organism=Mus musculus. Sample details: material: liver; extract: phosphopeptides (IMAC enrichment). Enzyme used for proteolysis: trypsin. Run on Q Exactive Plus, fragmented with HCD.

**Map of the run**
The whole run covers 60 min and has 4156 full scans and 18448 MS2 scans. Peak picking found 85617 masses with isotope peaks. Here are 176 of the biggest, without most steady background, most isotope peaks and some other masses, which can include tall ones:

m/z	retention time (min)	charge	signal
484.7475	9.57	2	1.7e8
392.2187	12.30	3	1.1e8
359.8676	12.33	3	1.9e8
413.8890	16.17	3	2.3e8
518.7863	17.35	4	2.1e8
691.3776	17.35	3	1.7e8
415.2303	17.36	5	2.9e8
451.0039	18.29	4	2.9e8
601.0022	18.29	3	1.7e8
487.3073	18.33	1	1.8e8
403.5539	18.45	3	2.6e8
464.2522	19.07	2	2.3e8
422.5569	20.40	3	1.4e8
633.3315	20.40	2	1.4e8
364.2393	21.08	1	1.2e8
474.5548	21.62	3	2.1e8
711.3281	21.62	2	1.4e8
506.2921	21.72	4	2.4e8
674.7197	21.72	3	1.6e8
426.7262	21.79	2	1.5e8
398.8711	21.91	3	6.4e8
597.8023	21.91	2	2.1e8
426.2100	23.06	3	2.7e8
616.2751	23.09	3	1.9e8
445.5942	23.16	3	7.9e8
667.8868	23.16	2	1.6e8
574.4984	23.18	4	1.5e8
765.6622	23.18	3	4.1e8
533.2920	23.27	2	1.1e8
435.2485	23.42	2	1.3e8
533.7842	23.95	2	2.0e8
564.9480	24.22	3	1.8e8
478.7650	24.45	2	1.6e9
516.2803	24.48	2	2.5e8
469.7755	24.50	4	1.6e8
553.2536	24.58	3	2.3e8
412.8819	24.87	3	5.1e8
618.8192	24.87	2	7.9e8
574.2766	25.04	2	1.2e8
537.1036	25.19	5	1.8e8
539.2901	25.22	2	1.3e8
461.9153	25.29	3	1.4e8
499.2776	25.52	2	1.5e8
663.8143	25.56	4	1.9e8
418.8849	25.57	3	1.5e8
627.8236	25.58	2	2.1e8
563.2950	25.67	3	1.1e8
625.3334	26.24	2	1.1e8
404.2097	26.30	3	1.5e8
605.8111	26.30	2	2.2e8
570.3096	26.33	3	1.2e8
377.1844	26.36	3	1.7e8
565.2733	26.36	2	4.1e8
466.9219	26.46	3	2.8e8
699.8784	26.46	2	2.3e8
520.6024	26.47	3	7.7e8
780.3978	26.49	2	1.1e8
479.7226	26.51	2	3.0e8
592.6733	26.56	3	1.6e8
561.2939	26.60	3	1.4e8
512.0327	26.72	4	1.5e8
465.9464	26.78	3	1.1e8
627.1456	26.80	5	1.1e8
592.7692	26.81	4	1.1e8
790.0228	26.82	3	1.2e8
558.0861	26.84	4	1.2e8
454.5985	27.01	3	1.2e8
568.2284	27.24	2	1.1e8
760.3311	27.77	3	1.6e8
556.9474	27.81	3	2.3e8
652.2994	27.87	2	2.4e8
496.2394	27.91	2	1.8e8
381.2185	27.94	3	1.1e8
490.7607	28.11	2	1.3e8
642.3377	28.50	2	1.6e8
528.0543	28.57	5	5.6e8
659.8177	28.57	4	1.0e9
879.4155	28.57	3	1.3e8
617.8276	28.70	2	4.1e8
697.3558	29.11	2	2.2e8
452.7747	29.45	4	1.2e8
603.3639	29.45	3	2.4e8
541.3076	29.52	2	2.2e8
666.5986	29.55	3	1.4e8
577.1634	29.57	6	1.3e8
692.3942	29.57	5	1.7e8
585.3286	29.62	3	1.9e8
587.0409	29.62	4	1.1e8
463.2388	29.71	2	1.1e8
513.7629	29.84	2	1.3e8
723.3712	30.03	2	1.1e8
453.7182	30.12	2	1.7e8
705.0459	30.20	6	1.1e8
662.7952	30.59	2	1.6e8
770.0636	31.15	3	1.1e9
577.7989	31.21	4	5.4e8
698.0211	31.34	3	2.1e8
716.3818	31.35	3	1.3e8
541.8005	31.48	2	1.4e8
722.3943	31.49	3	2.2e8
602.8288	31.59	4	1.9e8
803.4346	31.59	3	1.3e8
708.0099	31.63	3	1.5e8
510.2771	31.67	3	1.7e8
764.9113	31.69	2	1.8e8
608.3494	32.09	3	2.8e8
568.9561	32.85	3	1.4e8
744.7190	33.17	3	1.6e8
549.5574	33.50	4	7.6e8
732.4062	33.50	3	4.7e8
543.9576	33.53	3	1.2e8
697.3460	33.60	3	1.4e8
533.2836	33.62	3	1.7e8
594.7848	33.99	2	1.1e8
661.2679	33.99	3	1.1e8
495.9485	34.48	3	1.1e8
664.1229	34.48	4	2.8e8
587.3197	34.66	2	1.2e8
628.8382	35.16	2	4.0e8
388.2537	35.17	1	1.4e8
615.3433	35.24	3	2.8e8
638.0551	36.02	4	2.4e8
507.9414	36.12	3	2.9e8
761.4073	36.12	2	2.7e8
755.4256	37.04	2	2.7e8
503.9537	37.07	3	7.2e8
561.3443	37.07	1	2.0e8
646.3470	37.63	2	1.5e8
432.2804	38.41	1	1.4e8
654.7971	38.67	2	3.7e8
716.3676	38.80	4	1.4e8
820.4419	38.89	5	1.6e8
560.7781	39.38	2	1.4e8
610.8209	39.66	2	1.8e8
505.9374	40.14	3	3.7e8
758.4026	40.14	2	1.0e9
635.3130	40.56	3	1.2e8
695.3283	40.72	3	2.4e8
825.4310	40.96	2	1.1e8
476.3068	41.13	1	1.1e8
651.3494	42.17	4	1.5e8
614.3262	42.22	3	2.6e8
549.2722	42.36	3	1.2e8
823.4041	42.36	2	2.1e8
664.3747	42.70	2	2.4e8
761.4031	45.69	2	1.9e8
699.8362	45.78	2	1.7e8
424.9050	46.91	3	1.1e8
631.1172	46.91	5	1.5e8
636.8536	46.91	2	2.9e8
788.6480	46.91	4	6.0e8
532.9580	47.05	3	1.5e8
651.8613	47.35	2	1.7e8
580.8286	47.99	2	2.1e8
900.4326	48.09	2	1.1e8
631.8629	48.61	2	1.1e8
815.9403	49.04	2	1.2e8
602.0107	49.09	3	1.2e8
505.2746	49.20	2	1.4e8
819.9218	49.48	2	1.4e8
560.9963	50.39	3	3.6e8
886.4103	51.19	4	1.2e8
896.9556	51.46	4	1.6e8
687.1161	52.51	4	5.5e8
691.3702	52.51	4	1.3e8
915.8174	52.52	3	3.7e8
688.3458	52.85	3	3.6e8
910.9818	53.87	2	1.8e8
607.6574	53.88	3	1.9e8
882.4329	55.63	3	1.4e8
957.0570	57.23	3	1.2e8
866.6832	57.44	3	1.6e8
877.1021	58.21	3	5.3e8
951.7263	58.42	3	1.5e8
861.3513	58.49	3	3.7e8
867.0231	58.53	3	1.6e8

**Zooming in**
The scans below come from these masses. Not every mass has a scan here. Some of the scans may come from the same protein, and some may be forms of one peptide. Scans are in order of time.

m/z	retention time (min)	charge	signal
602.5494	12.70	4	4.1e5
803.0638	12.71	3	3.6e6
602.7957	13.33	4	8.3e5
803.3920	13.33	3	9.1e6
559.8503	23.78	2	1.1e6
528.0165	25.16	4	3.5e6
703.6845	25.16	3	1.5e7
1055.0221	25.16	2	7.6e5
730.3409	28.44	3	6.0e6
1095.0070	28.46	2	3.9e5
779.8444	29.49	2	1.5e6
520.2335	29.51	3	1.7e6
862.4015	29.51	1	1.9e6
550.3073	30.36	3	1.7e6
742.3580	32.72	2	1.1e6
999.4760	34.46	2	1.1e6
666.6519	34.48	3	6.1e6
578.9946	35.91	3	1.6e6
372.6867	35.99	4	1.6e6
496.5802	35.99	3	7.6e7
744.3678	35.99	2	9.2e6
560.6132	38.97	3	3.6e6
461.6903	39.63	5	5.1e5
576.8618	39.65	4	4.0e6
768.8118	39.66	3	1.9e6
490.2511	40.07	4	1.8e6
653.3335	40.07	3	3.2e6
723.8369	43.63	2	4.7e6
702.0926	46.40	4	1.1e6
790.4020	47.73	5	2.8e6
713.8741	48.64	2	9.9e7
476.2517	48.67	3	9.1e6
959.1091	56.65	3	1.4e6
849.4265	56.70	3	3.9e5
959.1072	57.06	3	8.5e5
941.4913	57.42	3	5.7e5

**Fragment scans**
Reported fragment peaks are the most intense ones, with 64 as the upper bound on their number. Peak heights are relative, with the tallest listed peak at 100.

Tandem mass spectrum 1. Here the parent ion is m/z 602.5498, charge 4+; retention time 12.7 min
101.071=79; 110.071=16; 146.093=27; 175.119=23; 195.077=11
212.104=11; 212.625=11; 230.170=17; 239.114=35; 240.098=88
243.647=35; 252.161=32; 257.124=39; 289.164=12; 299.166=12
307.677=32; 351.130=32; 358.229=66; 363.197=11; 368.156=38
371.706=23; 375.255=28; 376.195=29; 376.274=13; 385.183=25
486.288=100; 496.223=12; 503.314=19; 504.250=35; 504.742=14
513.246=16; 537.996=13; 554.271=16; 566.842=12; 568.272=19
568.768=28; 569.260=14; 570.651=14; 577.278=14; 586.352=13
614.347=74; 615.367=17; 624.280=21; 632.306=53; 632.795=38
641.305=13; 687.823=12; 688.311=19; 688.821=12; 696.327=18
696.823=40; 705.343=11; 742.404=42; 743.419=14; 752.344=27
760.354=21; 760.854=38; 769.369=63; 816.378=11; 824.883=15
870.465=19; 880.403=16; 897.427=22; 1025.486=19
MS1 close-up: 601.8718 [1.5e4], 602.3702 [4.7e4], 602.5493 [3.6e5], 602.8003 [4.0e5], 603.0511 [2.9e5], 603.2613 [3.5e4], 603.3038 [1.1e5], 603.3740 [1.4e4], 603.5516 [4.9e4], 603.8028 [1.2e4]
Identified fragments:
175.119,y1
289.164,y2
376.195,y3
504.250,y4
632.306,y5
769.369,y6
385.183,y6(2+)
257.124,y6(3+)
897.427,y7
1025.486,y8
513.246,y8(2+)
577.278,y9(2+)
641.305,y10(2+)
705.343,y11(2+)
358.229,b1
486.288,b2
614.347,b3
742.404,b4
870.465,b5
752.344,y6-NH3
880.403,y7-NH3
504.742,y8-NH3(2+)
568.272,y9-H2O(2+)
568.768,y9-NH3(2+)
632.795,y10-NH3(2+)
696.327,y11-H2O(2+)
696.823,y11-NH3(2+)
760.354,y12-H2O(2+)
760.854,y12-NH3(2+)
824.883,y13-NH3(2+)
586.352,a3
101.071,immonium Q
110.071,immonium H
230.170,intact tag
First choice: [+229.1629]-QQQQQQQQQQQHQQSNR [very strong, 99%]

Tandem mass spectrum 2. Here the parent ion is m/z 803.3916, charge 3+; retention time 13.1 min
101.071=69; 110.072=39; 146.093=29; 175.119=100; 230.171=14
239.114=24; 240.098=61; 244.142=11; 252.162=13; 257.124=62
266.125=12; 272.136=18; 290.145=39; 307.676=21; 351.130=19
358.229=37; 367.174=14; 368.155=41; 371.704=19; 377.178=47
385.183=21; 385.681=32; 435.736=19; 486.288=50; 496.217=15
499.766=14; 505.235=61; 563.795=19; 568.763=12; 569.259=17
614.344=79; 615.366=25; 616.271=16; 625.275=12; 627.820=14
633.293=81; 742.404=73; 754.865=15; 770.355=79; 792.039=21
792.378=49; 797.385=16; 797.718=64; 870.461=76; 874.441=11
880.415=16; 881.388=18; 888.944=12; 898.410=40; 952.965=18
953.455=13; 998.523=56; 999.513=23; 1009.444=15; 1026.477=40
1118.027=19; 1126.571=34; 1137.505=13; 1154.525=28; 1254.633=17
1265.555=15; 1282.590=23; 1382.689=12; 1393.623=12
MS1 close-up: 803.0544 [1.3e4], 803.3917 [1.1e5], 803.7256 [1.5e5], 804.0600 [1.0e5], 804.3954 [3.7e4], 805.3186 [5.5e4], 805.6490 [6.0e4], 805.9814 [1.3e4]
Compared with scan 1, this peptide measures about 0.98 Da heavier. Recurring here: that scan's b1, b2, b3, b4, b5 and y1. Moved by the same mass: scan 1's y2 to 290.145, y3 to 377.178, y4 to 505.235, y5 to 633.293, y6 to 770.355.
Identified fragments:
175.119,y1
290.145,y2
377.178,y3
505.235,y4
633.293,y5
770.355,y6
385.681,y6(2+)
898.410,y7
1026.477,y8
1154.525,y9
1282.590,y10
358.229,b1
486.288,b2
614.344,b3
742.404,b4
870.461,b5
998.523,b6
1126.571,b7
1254.633,b8
1382.689,b9
272.136,y2-H2O
616.271,y5-NH3
881.388,y7-NH3
1009.444,y8-NH3
1137.505,y9-NH3
568.763,y9-H2O(2+)
569.259,y9-NH3(2+)
1265.555,y10-NH3
1393.623,y11-NH3
797.385,precursor-H2O(3+)
797.718,precursor-NH3(3+)
257.124,int(QQ)
266.125,int(QH)
385.183,int(QQQ)
101.071,immonium Q
110.072,immonium H
230.171,intact tag
First choice: [+229.1629]-QQQQQQQQQQQHQQSN[+0.9840]R [strong, 95%]

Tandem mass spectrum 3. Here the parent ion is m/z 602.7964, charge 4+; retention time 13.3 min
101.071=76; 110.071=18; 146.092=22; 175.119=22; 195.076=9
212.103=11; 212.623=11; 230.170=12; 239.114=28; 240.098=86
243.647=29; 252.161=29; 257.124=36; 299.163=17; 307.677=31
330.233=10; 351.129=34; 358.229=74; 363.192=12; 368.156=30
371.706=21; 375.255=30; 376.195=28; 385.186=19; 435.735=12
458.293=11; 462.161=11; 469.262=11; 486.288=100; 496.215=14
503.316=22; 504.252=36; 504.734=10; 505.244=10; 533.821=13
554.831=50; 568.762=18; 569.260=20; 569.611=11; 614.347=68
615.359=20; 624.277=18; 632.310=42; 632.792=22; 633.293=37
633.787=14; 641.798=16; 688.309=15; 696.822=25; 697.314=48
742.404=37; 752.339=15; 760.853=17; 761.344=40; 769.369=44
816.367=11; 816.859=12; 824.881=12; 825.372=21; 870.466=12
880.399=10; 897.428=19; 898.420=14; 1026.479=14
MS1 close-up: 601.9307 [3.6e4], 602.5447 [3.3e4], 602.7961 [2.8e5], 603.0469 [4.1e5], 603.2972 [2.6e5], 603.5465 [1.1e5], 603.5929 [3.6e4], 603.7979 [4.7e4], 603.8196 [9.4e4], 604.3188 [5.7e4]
Same neutral mass as scan 2, at another charge and at about the same time. A modification may sit on another residue here, which would move the fragments between the two sites. Shared peaks include scan 2's b1, b2, b3, b4, b5, y1 and y8.
Identified fragments:
175.119,y1
376.195,y3
504.252,y4
632.310,y5
769.369,y6
385.186,y6(2+)
897.428,y7
1026.479,y8
641.798,y10(2+)
358.229,b1
486.288,b2
614.347,b3
742.404,b4
870.466,b5
752.339,y6-NH3
880.399,y7-NH3
504.734,y8-H2O(2+)
568.762,y9-H2O(2+)
569.260,y9-NH3(2+)
632.792,y10-H2O(2+)
696.822,y11-H2O(2+)
697.314,y11-NH3(2+)
760.853,y12-H2O(2+)
761.344,y12-NH3(2+)
824.881,y13-H2O(2+)
825.372,y13-NH3(2+)
469.262,b2-NH3
330.233,a1
458.293,a2
257.124,int(QQ)
101.071,immonium Q
110.071,immonium H
230.170,intact tag
First choice: [+229.1629]-QQQQQQQQQQ[+0.9840]QHQQSNR [moderate, 70%] / [+229.1629]-QQQQQQQQQQQ[+0.9840]HQQSNR [very weak, 15%] / [+229.1629]-QQQQQQQQ[+0.9840]QQQHQQSNR [very weak, 5%]
The doubt is over which residue is modified.

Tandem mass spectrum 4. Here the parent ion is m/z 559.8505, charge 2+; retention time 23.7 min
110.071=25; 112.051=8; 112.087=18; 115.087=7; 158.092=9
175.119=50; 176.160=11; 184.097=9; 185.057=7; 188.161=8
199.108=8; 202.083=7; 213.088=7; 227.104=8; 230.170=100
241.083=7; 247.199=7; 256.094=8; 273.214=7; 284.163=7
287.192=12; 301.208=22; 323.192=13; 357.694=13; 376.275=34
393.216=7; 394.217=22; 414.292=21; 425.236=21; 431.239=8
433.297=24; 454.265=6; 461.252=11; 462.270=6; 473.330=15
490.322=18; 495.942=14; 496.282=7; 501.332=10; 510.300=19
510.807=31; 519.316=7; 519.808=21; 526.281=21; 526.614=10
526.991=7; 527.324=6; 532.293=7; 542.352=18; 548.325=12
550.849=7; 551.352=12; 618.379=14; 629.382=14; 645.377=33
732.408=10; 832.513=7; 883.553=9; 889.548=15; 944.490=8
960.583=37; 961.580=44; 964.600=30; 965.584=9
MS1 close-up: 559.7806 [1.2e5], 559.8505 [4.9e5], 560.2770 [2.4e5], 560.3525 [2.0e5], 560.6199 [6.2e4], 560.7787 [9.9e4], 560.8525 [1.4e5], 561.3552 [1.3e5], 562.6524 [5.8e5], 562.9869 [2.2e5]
Identified fragments:
376.275,y1
433.297,y2
490.322,y3
618.379,y4
832.513,y6
287.192,b1
501.332,b3
629.382,b4
473.330,a3
550.849,precursor-H2O(2+)
230.170,intact tag
First choice: [+229.1629]-GITQGGK[+229.1629] [strong, 95%]

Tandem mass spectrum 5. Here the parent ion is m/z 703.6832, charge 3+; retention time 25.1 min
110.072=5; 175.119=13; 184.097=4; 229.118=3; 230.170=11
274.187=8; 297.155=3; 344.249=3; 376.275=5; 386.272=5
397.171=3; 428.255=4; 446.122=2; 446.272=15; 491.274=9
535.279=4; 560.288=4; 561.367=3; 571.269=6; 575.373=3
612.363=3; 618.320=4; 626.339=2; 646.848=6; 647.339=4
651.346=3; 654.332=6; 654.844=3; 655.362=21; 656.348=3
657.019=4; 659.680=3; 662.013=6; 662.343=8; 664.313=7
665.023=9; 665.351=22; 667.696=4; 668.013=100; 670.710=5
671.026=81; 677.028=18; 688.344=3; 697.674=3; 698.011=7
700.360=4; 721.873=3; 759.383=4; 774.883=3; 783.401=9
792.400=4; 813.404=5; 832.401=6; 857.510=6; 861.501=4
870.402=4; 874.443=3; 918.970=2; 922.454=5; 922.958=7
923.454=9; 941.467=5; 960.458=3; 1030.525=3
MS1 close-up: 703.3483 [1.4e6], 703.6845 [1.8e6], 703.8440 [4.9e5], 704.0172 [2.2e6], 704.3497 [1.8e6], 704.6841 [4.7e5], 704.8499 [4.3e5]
Identified fragments:
175.119,y1
446.272,y4
618.320,y6
874.443,y9
1030.525,y11
386.272,b1
612.363,b3
428.255,b5(2+)
774.883,b13(2+)
832.401,b14(2+)
700.360,y15-H3PO4(2+)
813.404,y17-H3PO4(2+)
491.274,b7-H3PO4(2+)
626.339,b10-H3PO4(2+)
783.401,b14-H3PO4(2+)
918.970,b17-H3PO4(2+)
671.026,precursor-H3PO4(3+)
697.674,precursor-H2O(3+)
698.011,precursor-NH3(3+)
230.170,intact tag
First choice: [+229.1629]-RPESRGS[+79.9663]GVNAAGDGTIR [strong, 85%] / [+229.1629]-RPES[+79.9663]RGSGVNAAGDGTIR [very weak, 15%]
The doubt is over which residue is modified.

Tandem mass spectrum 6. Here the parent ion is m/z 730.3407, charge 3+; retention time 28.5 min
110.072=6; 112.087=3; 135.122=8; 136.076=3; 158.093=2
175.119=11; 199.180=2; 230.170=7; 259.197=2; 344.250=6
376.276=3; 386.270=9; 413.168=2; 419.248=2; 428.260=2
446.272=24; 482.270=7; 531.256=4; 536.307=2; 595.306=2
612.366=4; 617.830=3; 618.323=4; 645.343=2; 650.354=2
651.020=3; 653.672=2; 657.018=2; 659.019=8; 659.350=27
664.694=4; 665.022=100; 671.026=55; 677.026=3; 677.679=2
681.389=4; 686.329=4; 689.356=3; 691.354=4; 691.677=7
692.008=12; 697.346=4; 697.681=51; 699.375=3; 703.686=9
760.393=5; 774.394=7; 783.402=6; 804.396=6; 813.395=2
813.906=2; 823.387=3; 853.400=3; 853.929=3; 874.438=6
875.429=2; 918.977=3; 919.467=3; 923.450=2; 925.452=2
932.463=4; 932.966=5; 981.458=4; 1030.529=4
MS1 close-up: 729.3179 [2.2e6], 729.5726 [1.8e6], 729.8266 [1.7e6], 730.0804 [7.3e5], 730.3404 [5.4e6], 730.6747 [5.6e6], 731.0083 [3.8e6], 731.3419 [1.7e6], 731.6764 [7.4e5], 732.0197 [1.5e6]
Against scan 5, this peptide measures about 79.97 Da heavier. Shared peaks include that scan's b1, b3, y1, y4, y6, y9 and y11.
Identified fragments:
175.119,y1
446.272,y4
618.323,y6
689.356,y7
760.393,y8
874.438,y9
1030.529,y11
386.270,b1
612.366,b3
158.093,y1-NH3
428.260,y4-H2O
681.389,b4-H3PO4
419.248,b5-H3PO4(2+)
531.256,b7-H3PO4(2+)
823.387,b14-H3PO4(2+)
697.681,precursor-H3PO4(3+)
112.087,immonium R-NH3
230.170,intact tag
First choice: [+229.1629]-RPES[+79.9663]RGS[+79.9663]GVNAAGDGTIR [very strong, 99%]

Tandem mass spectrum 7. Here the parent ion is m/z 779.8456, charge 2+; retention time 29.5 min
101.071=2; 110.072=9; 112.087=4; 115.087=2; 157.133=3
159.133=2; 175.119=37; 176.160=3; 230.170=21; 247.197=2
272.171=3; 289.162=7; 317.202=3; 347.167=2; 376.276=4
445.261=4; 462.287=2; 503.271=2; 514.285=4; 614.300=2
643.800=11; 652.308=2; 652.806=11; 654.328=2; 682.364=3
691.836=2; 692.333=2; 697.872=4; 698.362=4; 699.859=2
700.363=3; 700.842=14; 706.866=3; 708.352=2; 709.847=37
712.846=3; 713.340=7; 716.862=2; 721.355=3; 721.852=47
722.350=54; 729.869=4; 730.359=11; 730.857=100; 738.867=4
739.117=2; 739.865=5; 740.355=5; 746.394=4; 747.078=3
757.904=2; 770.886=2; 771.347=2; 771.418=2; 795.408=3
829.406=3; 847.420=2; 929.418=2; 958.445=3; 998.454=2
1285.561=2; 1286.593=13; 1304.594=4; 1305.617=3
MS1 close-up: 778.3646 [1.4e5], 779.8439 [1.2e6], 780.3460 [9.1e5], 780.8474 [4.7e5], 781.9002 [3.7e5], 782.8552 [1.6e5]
Identified fragments:
175.119,y1
347.167,y3
503.271,y4
317.202,b1
445.261,b2
614.300,y5-H2O
929.418,y7-H2O
514.285,b3-H3PO4
700.363,b4-H3PO4
829.406,b5-H3PO4
958.445,b6-H3PO4
1286.593,b9-H3PO4
643.800,b9-H3PO4(2+)
730.857,precursor-H3PO4(2+)
101.071,immonium Q
112.087,immonium R-NH3
230.170,intact tag
First choice: [+229.1629]-SQS[+79.9663]WEERGDR [very strong, 99%]

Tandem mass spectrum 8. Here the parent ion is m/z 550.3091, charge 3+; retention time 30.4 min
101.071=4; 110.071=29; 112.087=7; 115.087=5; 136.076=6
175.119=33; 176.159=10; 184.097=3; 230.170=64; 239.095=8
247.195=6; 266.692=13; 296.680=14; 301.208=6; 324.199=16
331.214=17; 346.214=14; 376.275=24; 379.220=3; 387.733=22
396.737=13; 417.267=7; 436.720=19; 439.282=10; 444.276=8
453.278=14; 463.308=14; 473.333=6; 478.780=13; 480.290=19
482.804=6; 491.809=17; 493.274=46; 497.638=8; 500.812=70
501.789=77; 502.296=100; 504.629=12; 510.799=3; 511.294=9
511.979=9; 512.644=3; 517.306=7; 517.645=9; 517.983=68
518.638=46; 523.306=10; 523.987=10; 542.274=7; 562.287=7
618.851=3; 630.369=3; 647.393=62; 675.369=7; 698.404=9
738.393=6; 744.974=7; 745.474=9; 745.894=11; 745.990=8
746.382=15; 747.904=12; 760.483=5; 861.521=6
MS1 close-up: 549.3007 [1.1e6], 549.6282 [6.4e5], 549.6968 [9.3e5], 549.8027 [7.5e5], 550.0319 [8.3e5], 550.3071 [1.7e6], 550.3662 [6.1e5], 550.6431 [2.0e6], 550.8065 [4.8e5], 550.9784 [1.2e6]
Identified fragments:
175.119,y1
266.692,y2(2+)
331.214,y3(2+)
562.287,b3
675.369,b4
112.087,immonium R-NH3
230.170,intact tag
First choice: [+229.1629]-C[+57.0215]ATITPDEK[+229.1629]R [strong, 90%]

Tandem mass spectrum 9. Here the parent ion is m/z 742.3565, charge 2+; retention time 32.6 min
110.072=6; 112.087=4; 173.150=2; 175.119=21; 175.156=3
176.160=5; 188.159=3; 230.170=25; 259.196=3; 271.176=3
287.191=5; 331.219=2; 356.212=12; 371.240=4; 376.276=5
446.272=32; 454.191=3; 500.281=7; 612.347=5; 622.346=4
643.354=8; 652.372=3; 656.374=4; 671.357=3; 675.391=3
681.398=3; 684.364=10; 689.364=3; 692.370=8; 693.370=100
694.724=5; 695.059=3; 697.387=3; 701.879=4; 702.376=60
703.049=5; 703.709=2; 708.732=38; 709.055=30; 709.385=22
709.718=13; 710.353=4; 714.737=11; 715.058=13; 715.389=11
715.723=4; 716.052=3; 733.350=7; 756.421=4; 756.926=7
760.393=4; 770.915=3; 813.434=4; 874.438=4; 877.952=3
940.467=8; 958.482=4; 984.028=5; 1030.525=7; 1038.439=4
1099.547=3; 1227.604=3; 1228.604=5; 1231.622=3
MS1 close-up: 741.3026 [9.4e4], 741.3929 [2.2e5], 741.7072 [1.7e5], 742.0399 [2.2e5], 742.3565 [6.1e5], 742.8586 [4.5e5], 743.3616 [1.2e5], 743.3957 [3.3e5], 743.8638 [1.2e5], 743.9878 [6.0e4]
Compared with scan 5, this peptide measures about 625.33 Da lighter. The peaks in common include that scan's y1, y4, y9 and y11.
Identified fragments:
175.119,y1
446.272,y4
689.364,y7
760.393,y8
874.438,y9
1030.525,y11
287.191,b1
454.191,b2
1038.439,b9
271.176,y2-NH3
371.240,y3-H2O
1099.547,y12-H3PO4
356.212,b2-H3PO4
697.387,b6-H3PO4
940.467,b9-H3PO4
259.196,a1
693.370,precursor-H3PO4(2+)
733.350,precursor-H2O(2+)
112.087,immonium R-NH3
230.170,intact tag
First choice: [+229.1629]-GS[+79.9663]GVNAAGDGTIR [very strong, 99%]

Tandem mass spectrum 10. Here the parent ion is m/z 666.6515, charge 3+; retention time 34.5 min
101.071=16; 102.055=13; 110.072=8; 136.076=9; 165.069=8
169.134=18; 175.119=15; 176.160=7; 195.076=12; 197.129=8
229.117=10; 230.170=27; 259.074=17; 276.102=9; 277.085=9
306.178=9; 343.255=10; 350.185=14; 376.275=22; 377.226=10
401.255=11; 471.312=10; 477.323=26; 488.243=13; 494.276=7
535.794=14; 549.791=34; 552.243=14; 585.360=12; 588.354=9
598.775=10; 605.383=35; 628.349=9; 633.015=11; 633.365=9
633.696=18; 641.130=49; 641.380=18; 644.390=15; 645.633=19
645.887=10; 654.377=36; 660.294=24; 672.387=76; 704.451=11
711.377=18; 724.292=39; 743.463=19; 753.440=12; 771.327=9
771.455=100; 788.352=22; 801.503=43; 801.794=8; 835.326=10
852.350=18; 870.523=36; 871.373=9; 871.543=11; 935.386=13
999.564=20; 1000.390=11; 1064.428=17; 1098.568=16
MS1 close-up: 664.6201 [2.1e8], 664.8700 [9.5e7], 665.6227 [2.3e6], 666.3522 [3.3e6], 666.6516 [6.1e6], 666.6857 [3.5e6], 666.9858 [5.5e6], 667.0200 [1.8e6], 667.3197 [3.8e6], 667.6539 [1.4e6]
Identified fragments:
175.119,y1
552.243,y4
724.292,y6
852.350,y7
343.255,b1
471.312,b2
585.360,b4
672.387,b5
771.455,b6
870.523,b7
999.564,b8
488.243,y4-CH4SO
660.294,y6-CH4SO
788.352,y7-CH4SO
835.326,y7-NH3
935.386,y8-CH4SO
1064.428,y9-CH4SO
654.377,b5-H2O
753.440,b6-H2O
644.390,a5
743.463,a6
101.071,immonium Q
102.055,immonium E
230.170,intact tag
First choice: [+229.1629]-IQGGSVVEM[+15.9949]QGDEM[+15.9949]TR [very strong, 99%]

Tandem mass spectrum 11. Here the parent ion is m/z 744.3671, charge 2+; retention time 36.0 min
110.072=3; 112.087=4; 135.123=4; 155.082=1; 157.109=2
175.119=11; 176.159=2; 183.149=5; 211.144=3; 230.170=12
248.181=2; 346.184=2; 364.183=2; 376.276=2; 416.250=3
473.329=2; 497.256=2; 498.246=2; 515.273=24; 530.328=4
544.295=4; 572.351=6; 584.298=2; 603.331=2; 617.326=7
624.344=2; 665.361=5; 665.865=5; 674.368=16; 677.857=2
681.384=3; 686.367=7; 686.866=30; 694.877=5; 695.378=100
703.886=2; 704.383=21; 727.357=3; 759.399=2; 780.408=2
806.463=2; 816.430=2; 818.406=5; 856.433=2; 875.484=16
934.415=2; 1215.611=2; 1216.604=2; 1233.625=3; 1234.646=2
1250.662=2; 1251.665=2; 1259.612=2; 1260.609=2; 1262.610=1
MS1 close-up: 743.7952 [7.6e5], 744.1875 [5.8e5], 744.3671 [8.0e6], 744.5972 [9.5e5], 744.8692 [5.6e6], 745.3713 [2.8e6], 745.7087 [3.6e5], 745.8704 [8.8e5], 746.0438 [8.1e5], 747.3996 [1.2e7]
Identified fragments:
175.119,y1
515.273,y4
416.250,b1
572.351,b2
806.463,b4
157.109,y1-H2O
498.246,y4-NH3
584.298,y5-H3PO4
818.406,y7-H3PO4
875.484,b5-H3PO4
695.378,precursor-H3PO4(2+)
155.082,int(PG)
110.072,immonium H
112.087,immonium R-NH3
230.170,intact tag
First choice: [+229.1629]-WRPHS[+79.9663]PGWR [very strong, 99%]

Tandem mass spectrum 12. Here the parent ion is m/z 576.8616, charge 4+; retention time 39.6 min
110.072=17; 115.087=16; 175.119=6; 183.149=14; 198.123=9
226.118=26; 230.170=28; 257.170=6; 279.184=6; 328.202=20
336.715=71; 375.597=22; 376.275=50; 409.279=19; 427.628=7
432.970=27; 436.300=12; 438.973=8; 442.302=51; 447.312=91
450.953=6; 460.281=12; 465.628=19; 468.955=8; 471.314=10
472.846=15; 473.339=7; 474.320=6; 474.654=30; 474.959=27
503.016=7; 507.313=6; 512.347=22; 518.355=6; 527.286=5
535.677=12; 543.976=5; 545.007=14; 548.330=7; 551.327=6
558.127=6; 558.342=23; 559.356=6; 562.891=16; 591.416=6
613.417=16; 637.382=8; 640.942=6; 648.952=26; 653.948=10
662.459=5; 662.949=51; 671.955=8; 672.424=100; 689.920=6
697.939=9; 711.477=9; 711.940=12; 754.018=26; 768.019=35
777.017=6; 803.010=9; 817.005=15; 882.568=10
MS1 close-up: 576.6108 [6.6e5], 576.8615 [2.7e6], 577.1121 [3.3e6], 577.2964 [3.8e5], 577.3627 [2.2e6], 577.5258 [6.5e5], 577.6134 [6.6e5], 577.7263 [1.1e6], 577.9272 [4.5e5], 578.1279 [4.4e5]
Identified fragments:
376.275,y1
447.312,y2
672.424,y4
336.715,y4(2+)
882.568,y6
472.846,b2(2+)
711.940,b6(2+)
474.959,b6(3+)
507.313,b7(3+)
817.005,b8(2+)
545.007,b8(3+)
558.342,y3-NH3
328.202,y4-NH3(2+)
562.891,b4-H3PO4(2+)
613.417,b5-H3PO4(2+)
662.949,b6-H3PO4(2+)
711.477,b7-H3PO4(2+)
768.019,b8-H3PO4(2+)
198.123,int(PQ-CO)
226.118,int(PQ)
230.170,intact tag
First choice: [+229.1629]-K[+229.1629]K[+229.1629]PT[+79.9663]TVPLPQAK[+229.1629] [strong, 90%] / [+229.1629]-K[+229.1629]K[+229.1629]PTT[+79.9663]VPLPQAK[+229.1629] [very weak, 5%]
The doubt is over which residue is modified.

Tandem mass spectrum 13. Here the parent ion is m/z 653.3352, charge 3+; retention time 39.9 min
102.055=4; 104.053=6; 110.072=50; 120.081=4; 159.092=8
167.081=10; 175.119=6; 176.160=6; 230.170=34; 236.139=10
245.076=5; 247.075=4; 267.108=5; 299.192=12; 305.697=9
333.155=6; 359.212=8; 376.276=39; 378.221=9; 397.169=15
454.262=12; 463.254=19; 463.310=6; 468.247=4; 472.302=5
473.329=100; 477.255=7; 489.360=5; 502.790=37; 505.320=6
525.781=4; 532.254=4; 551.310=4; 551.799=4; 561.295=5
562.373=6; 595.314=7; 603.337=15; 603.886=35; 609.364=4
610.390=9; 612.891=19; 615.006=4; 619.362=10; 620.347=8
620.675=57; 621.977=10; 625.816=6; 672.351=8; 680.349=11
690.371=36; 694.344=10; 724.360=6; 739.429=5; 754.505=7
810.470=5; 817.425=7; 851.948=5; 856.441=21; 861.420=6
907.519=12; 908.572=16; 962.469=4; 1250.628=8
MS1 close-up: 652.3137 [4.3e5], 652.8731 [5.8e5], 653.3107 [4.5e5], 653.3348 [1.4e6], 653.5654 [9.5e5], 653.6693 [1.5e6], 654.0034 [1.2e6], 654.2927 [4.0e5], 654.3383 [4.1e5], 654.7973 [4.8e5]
Identified fragments:
376.276,y1
473.329,y2
610.390,y3
305.697,y3(2+)
739.429,y4
810.470,y5
907.519,y6
454.262,y6(2+)
502.790,y7(2+)
359.212,b1
472.302,b2
603.337,b3
690.371,b4
625.816,y9-H2O(2+)
856.441,b6-H3PO4
1250.628,b10-H3PO4
694.344,b11-H3PO4(2+)
620.675,precursor-H3PO4(3+)
267.108,int(EH)
532.254,int(PPAEH)
102.055,immonium E
104.053,immonium M
110.072,immonium H
230.170,intact tag
First choice: [+229.1629]-ELMSPS[+79.9663]PPAEHPK[+229.1629] [strong, 95%]

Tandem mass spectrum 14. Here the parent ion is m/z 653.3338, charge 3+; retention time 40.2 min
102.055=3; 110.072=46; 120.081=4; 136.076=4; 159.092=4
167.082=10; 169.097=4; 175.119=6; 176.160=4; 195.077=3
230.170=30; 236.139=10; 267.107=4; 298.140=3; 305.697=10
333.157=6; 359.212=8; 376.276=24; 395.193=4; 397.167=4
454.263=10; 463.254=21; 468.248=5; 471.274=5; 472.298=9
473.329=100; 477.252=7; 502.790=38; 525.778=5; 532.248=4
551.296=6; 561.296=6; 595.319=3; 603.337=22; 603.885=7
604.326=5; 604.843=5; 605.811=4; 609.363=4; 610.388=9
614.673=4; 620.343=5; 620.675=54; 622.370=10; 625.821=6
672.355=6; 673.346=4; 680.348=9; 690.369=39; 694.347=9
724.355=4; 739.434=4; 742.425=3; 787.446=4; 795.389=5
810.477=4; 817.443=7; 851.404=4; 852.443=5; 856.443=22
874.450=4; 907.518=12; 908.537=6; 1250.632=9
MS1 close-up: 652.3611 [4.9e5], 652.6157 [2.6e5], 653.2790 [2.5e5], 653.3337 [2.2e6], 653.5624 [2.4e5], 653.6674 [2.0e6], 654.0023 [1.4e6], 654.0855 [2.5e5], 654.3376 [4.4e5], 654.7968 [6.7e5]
Same precursor as scan 13 and at about the same time. The peaks in common include that scan's y1, y2, y3, y3(2+), y4, y6, y6(2+) and y7(2+).
Identified fragments:
376.276,y1
473.329,y2
610.388,y3
305.697,y3(2+)
739.434,y4
907.518,y6
454.263,y6(2+)
502.790,y7(2+)
359.212,b1
472.298,b2
603.337,b3
690.369,b4
672.355,b4-H2O
856.443,b6-H3PO4
1250.632,b10-H3PO4
694.347,b11-H3PO4(2+)
620.675,precursor-H3PO4(3+)
169.097,int(PA)
267.107,int(EH)
298.140,int(PAE)
395.193,int(PPAE)
532.248,int(PPAEH)
102.055,immonium E
110.072,immonium H
230.170,intact tag
First choice: [+229.1629]-ELMSPS[+79.9663]PPAEHPK[+229.1629] [very strong, 98%]

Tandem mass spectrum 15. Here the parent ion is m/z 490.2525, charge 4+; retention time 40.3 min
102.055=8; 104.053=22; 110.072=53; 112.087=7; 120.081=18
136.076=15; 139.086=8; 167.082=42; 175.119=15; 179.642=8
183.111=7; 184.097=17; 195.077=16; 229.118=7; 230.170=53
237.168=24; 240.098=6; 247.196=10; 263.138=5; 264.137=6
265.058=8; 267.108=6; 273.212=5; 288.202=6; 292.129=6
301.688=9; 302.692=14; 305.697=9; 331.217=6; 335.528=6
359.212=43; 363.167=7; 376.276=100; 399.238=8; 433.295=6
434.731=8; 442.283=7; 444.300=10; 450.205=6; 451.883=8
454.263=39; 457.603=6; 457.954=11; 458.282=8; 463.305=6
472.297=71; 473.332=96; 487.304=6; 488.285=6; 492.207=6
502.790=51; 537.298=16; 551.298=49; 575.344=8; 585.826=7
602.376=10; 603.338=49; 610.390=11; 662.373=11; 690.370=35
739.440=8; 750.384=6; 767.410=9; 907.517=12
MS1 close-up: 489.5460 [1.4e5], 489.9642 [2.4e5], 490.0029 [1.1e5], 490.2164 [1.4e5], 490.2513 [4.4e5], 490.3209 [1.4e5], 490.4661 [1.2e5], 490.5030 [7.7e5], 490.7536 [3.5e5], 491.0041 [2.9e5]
The same neutral mass as scan 14, in a different charge state and at about the same time. Shared peaks include that scan's b4, y1, y2, y3, y3(2+), y6, y6(2+) and y7(2+).
Identified fragments:
376.276,y1
473.332,y2
237.168,y2(2+)
610.390,y3
305.697,y3(2+)
907.517,y6
454.263,y6(2+)
502.790,y7(2+)
335.528,y7(3+)
359.212,b1
472.297,b2
603.338,b3
690.370,b4
537.298,y8-H3PO4(2+)
585.826,y9-H3PO4(2+)
331.217,a1
444.300,a2
575.344,a3
662.373,a4
265.058,int(PS[+79.9663])
267.108,int(EH)
102.055,immonium E
104.053,immonium M
110.072,immonium H
230.170,intact tag
First choice: [+229.1629]-ELMSPS[+79.9663]PPAEHPK[+229.1629] [very strong, 99%]

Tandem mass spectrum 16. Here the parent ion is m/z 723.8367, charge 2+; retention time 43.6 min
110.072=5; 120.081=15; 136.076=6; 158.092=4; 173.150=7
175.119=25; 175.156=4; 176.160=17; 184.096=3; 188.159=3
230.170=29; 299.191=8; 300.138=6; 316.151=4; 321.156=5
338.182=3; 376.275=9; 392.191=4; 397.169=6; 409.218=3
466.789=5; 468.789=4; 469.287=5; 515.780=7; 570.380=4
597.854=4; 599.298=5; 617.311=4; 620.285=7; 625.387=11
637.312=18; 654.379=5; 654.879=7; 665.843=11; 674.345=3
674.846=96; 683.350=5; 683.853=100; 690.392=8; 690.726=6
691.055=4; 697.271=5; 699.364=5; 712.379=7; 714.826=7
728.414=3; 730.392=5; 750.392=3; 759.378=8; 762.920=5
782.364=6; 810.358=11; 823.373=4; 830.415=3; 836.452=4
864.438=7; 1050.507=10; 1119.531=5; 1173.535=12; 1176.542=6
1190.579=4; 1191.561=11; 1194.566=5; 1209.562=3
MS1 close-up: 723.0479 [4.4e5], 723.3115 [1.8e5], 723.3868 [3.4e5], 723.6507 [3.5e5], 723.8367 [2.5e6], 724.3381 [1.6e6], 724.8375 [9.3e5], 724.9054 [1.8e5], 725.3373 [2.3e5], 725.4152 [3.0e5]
Identified fragments:
175.119,y1
338.182,y2
409.218,y3
637.312,y5
750.392,y6
864.438,y7
1050.507,y9
397.169,b1
697.271,b4
810.358,b5
158.092,y1-NH3
321.156,y2-NH3
392.191,y3-NH3
620.285,y5-NH3
599.298,b4-H3PO4
712.379,b5-H3PO4
782.364,a5
674.846,precursor-H3PO4(2+)
714.826,precursor-H2O(2+)
300.138,int(PMA)
136.076,immonium Y
230.170,intact tag
First choice: [+229.1629]-S[+79.9663]GENIPMAYR [very strong, 99%]

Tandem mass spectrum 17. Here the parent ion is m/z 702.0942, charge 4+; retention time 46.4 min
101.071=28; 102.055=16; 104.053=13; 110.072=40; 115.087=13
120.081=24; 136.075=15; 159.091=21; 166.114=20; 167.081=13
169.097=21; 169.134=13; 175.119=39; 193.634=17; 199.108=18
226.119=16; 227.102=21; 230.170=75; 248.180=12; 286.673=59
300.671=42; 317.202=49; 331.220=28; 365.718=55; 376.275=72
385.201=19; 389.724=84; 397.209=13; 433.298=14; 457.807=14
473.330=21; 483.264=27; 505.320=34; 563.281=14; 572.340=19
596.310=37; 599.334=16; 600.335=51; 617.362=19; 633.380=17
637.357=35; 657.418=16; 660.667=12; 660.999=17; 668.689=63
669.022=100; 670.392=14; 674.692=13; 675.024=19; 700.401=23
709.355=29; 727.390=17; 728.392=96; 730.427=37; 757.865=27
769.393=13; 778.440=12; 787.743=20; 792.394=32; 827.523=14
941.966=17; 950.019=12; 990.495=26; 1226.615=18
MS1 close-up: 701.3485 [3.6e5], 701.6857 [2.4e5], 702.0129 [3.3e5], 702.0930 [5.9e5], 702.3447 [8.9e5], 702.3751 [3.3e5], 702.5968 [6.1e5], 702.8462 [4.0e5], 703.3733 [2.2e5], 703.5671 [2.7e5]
Identified fragments:
175.119,y1
331.220,y2
166.114,y2(2+)
769.393,y6
385.201,y6(2+)
483.264,y8(2+)
596.310,y10(2+)
709.355,y12(2+)
317.202,b1
600.335,b3
728.392,b4
792.394,y14-H3PO4(2+)
941.966,y17-H3PO4(2+)
990.495,y18-H3PO4(2+)
572.340,a3
700.401,a4
397.209,int(PPTT)
101.071,immonium Q
102.055,immonium E
159.091,immonium W
230.170,intact tag
First choice: [+229.1629]-SPWQPPTTPS[+79.9663]PEPEPVPEPDRR [strong, 90%] / [+229.1629]-SPWQPPTT[+79.9663]PSPEPEPVPEPDRR [very weak, 5%]
The doubt is over which residue is modified.

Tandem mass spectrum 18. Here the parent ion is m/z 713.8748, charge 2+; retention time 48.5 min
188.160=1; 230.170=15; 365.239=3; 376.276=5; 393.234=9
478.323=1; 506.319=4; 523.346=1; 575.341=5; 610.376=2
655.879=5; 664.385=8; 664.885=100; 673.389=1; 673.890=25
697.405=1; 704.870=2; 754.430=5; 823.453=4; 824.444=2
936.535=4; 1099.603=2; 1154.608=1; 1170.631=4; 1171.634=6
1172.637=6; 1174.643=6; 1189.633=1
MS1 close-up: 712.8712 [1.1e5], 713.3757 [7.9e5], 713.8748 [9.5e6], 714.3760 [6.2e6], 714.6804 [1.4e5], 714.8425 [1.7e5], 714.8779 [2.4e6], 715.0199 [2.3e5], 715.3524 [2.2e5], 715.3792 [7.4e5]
Identified fragments:
376.276,y1
523.346,y2
610.376,y3
697.405,y4
754.430,y5
393.234,b1
506.319,b2
823.453,y6-H3PO4
936.535,y7-H3PO4
575.341,b3-H3PO4
365.239,a1
478.323,a2
664.885,precursor-H3PO4(2+)
704.870,precursor-H2O(2+)
230.170,intact tag
First choice: [+229.1629]-YIS[+79.9663]GSSFK[+229.1629] [very strong, 99%]

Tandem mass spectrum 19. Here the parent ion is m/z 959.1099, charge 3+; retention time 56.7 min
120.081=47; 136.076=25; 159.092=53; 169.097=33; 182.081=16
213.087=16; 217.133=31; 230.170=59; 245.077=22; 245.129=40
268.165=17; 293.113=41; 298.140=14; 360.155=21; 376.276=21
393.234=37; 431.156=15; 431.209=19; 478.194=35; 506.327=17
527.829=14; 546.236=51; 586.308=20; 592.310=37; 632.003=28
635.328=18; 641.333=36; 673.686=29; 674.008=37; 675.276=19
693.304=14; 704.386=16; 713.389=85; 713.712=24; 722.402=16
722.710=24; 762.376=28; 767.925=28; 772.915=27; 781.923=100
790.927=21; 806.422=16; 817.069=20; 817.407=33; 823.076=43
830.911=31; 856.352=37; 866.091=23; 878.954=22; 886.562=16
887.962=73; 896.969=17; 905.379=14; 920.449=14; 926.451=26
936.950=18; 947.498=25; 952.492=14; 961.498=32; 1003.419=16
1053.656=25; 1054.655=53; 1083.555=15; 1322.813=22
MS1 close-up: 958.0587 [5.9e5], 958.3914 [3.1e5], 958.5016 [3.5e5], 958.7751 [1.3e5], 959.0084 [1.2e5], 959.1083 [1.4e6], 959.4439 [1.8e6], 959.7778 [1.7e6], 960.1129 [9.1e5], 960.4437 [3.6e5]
Identified fragments:
182.081,y1
856.352,y6
1003.419,y7
393.234,b1
762.376,b9(2+)
830.911,b10(2+)
936.950,b12(2+)
293.113,y2-H2O
806.422,b6-H3PO4
713.389,b9-H3PO4(2+)
781.923,b10-H3PO4(2+)
887.962,b12-H3PO4(2+)
961.498,b13-H3PO4(2+)
1083.555,b15-H3PO4(2+)
926.451,precursor-H3PO4(3+)
360.155,int(PDF)
431.156,int(WDE)
431.209,int(PFW)
546.236,int(PFWD)
675.276,int(PFWDE)
120.081,immonium F
136.076,immonium Y
159.092,immonium W
230.170,intact tag
First choice: [+229.1629]-YIS[+79.9663]GSSFK[+229.1629]DHPDFPFWDEY [moderate, 70%] / [+229.1629]-YISGS[+79.9663]SFK[+229.1629]DHPDFPFWDEY [very weak, 15%] / [+229.1629]-YISGSS[+79.9663]FK[+229.1629]DHPDFPFWDEY [very weak, 10%]
The doubt is over which residue is modified.

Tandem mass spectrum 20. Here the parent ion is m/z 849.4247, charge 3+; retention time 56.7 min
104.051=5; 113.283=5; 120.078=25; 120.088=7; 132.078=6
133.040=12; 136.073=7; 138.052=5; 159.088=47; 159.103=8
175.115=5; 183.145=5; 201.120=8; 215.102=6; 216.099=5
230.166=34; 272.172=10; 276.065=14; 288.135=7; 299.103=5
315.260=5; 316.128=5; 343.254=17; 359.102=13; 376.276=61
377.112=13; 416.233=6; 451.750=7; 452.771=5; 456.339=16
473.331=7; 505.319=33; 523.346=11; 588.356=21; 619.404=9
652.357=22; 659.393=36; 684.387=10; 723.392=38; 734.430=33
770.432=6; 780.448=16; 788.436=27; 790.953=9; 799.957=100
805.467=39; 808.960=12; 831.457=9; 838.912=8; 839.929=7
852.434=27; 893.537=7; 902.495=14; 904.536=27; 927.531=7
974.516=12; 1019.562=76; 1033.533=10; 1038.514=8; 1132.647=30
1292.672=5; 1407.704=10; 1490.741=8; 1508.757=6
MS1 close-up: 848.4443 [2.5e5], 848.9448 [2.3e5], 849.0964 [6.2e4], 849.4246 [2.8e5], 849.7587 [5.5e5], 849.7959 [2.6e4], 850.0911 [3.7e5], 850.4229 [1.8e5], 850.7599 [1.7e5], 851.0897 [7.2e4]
Identified fragments:
376.276,y1
505.319,y2
652.357,y3
723.392,y4
852.434,y5
1038.514,y6
343.254,b1
456.339,b2
619.404,b3
734.430,b4
805.467,b5
904.536,b6
1019.562,b7
1132.647,b8
1292.672,b9
1407.704,b10
1508.757,b11
588.356,y3-CH4SO
659.393,y4-CH4SO
788.436,y5-CH4SO
974.516,y6-CH4SO
1490.741,b11-H2O
315.260,a1
215.102,int(VD)
276.065,int(C[+57.0215]D)
288.135,int(TW)
316.128,int(WE)
359.102,int(C[+57.0215]DT-H2O)
377.112,int(C[+57.0215]DT)
First choice: [+229.1629]-LIYDAVDIC[+57.0215]DTWEAM[+15.9949]EK[+229.1629] [very strong, 99%]

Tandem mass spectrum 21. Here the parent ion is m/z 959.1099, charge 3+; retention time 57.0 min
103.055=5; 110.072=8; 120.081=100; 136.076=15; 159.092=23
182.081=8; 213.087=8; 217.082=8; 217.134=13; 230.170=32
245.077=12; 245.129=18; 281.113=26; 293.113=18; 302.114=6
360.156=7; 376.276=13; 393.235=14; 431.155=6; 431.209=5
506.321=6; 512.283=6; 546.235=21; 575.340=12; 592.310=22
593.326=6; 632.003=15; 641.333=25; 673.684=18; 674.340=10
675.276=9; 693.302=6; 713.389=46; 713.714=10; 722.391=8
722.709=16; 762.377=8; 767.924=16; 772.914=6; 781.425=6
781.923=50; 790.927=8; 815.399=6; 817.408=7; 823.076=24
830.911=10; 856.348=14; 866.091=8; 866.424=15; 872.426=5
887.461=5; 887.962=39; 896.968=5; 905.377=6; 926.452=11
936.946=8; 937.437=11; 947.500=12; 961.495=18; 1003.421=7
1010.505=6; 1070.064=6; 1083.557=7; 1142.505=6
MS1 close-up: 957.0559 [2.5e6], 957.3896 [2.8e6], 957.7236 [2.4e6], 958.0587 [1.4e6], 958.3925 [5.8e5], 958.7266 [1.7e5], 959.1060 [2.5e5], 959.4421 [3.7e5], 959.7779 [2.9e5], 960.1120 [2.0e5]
Identified fragments:
182.081,y1
856.348,y6
1003.421,y7
393.235,b1
506.321,b2
762.377,b9(2+)
830.911,b10(2+)
936.946,b12(2+)
293.113,y2-H2O
575.340,b3-H3PO4
713.389,b9-H3PO4(2+)
781.923,b10-H3PO4(2+)
887.962,b12-H3PO4(2+)
961.495,b13-H3PO4(2+)
1083.557,b15-H3PO4(2+)
926.452,precursor-H3PO4(3+)
213.087,int(PD)
217.082,int(DE-CO)
217.134,int(FP-CO)
245.077,int(DE)
245.129,int(FP)
302.114,int(WD)
360.156,int(PDF)
431.155,int(WDE)
431.209,int(PFW)
546.235,int(PFWD)
675.276,int(PFWDE)
110.072,immonium H
120.081,immonium F
136.076,immonium Y
159.092,immonium W
230.170,intact tag
First choice: [+229.1629]-YIS[+79.9663]GSSFK[+229.1629]DHPDFPFWDEY [moderate, 75%] / [+229.1629]-YISGS[+79.9663]SFK[+229.1629]DHPDFPFWDEY [very weak, 10%] / [+229.1629]-YISGSS[+79.9663]FK[+229.1629]DHPDFPFWDEY [very weak, 10%]
The doubt is over which residue is modified.

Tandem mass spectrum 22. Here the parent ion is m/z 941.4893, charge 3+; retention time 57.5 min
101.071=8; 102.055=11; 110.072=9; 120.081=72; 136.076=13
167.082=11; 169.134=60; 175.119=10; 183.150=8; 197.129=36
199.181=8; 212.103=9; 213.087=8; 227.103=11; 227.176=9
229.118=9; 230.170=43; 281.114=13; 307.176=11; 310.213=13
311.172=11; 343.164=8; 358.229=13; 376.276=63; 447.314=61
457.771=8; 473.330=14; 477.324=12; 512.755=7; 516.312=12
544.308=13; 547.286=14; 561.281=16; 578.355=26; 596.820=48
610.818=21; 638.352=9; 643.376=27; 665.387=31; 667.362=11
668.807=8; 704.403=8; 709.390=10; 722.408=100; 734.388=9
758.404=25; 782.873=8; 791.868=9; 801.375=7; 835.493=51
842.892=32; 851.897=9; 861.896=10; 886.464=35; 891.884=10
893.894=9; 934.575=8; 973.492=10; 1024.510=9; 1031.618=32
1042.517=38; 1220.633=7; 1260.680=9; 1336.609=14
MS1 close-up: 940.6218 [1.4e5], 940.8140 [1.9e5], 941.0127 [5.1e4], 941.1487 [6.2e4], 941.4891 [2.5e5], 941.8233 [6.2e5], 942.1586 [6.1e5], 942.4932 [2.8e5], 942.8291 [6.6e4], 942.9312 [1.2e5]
Identified fragments:
376.276,y1
447.314,y2
578.355,y3
665.387,y4
722.408,y5
835.493,y6
1031.618,y8
516.312,y8(2+)
1260.680,y10
358.229,b1
544.308,b2
643.376,b3
758.404,b4
886.464,b5
973.492,b6
1336.609,b9
704.403,y5-H2O
1042.517,b7-H3PO4
169.134,int(PV-CO)
197.129,int(PV)
199.181,int(LL-CO)
212.103,int(NP)
227.176,int(LL)
229.118,int(LD)
310.213,int(PVL)
311.172,int(NPV)
343.164,int(VDQ)
101.071,immonium Q
230.170,intact tag
First choice: [+229.1629]-QWVDQSS[+79.9663]PVLLDNPVLGSMAK[+229.1629] [strong, 95%]

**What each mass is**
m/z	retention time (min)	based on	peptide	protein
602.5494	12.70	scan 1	[+229.1629]-QQQQQQQQQQQHQQSNR	Gigyf2
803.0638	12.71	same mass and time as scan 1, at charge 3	[+229.1629]-QQQQQQQQQQQHQQSNR	Gigyf2
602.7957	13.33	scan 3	[+229.1629]-QQQQQQQQQQ[+0.9840]QHQQSNR (site uncertain)	Gigyf2
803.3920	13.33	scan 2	[+229.1629]-QQQQQQQQQQQHQQSN[+0.9840]R	Gigyf2
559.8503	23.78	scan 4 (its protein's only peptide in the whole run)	[+229.1629]-GITQGGK[+229.1629]	Slfn8 (rests on one peptide)
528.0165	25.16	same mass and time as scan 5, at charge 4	[+229.1629]-RPESRGS[+79.9663]GVNAAGDGTIR (site uncertain)	Tgm1
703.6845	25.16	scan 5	[+229.1629]-RPESRGS[+79.9663]GVNAAGDGTIR (site uncertain)	Tgm1
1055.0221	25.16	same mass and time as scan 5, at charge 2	[+229.1629]-RPESRGS[+79.9663]GVNAAGDGTIR (site uncertain)	Tgm1
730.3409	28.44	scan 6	[+229.1629]-RPES[+79.9663]RGS[+79.9663]GVNAAGDGTIR	Tgm1
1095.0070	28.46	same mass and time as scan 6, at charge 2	[+229.1629]-RPES[+79.9663]RGS[+79.9663]GVNAAGDGTIR	Tgm1
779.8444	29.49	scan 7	[+229.1629]-SQS[+79.9663]WEERGDR	Gigyf2
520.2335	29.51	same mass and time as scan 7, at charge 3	[+229.1629]-SQS[+79.9663]WEERGDR	Gigyf2
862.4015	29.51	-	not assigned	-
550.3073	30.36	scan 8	[+229.1629]-C[+57.0215]ATITPDEK[+229.1629]R	Idh1
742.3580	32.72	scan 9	[+229.1629]-GS[+79.9663]GVNAAGDGTIR	Tgm1
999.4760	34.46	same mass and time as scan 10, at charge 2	[+229.1629]-IQGGSVVEM[+15.9949]QGDEM[+15.9949]TR	Idh1
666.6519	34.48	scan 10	[+229.1629]-IQGGSVVEM[+15.9949]QGDEM[+15.9949]TR	Idh1
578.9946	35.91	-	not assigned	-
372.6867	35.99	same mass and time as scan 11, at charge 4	[+229.1629]-WRPHS[+79.9663]PGWR	a variant or close relative of Gigyf2
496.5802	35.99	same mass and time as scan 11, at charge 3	[+229.1629]-WRPHS[+79.9663]PGWR	a variant or close relative of Gigyf2
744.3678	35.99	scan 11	[+229.1629]-WRPHS[+79.9663]PGWR	a variant or close relative of Gigyf2
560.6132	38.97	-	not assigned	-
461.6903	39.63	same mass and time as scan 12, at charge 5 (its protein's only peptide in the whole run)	[+229.1629]-K[+229.1629]K[+229.1629]PT[+79.9663]TVPLPQAK[+229.1629] (site uncertain)	Sec63 (rests on one peptide)
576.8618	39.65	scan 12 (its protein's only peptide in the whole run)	[+229.1629]-K[+229.1629]K[+229.1629]PT[+79.9663]TVPLPQAK[+229.1629] (site uncertain)	Sec63 (rests on one peptide)
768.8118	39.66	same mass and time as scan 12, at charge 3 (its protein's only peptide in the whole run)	[+229.1629]-K[+229.1629]K[+229.1629]PT[+79.9663]TVPLPQAK[+229.1629] (site uncertain)	Sec63 (rests on one peptide)
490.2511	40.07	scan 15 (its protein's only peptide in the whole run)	[+229.1629]-ELMSPS[+79.9663]PPAEHPK[+229.1629]	Proser2 (rests on one peptide)
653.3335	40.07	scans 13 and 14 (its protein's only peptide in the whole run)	[+229.1629]-ELMSPS[+79.9663]PPAEHPK[+229.1629]	Proser2 (rests on one peptide)
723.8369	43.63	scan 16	[+229.1629]-S[+79.9663]GENIPMAYR	Tgm1
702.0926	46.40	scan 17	[+229.1629]-SPWQPPTTPS[+79.9663]PEPEPVPEPDRR (site uncertain)	Tgm1
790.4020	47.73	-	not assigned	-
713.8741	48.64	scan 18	[+229.1629]-YIS[+79.9663]GSSFK[+229.1629]	Akr1c6
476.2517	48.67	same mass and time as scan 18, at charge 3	[+229.1629]-YIS[+79.9663]GSSFK[+229.1629]	Akr1c6
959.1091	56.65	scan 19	[+229.1629]-YIS[+79.9663]GSSFK[+229.1629]DHPDFPFWDEY (site uncertain)	Akr1c6
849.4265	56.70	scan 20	[+229.1629]-LIYDAVDIC[+57.0215]DTWEAM[+15.9949]EK[+229.1629]	Akr1c6
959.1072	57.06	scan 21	[+229.1629]-YIS[+79.9663]GSSFK[+229.1629]DHPDFPFWDEY (site uncertain)	Akr1c6
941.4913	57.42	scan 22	[+229.1629]-QWVDQSS[+79.9663]PVLLDNPVLGSMAK[+229.1629]	Akr1c6

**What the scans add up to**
- Scans 1, 2, 3, 7 and 11: 3 peptides of GRB10-interacting GYF protein 2 (Gigyf2, Q6Y7W8) or of its close relatives.
- Scans 5, 6, 9, 16 and 17: 4 peptides of Protein-glutamine gamma-glutamyltransferase K (Tgm1, A0A0R4J293). These scans cover residues 14-35, 88-105 and 803-812 of its 815 residues.
- Scans 8 and 10: 2 peptides of Isocitrate dehydrogenase [NADP] cytoplasmic (Idh1, O88844). These scans cover residues 5-20 and 73-82 of its 414 residues.
- Scans 18, 19, 20, 21 and 22: 4 peptides of Estradiol 17 beta-dehydrogenase 5 (Akr1c6, P70694). These scans cover residues 137-153, 226-246 and 305-323 of its 323 residues.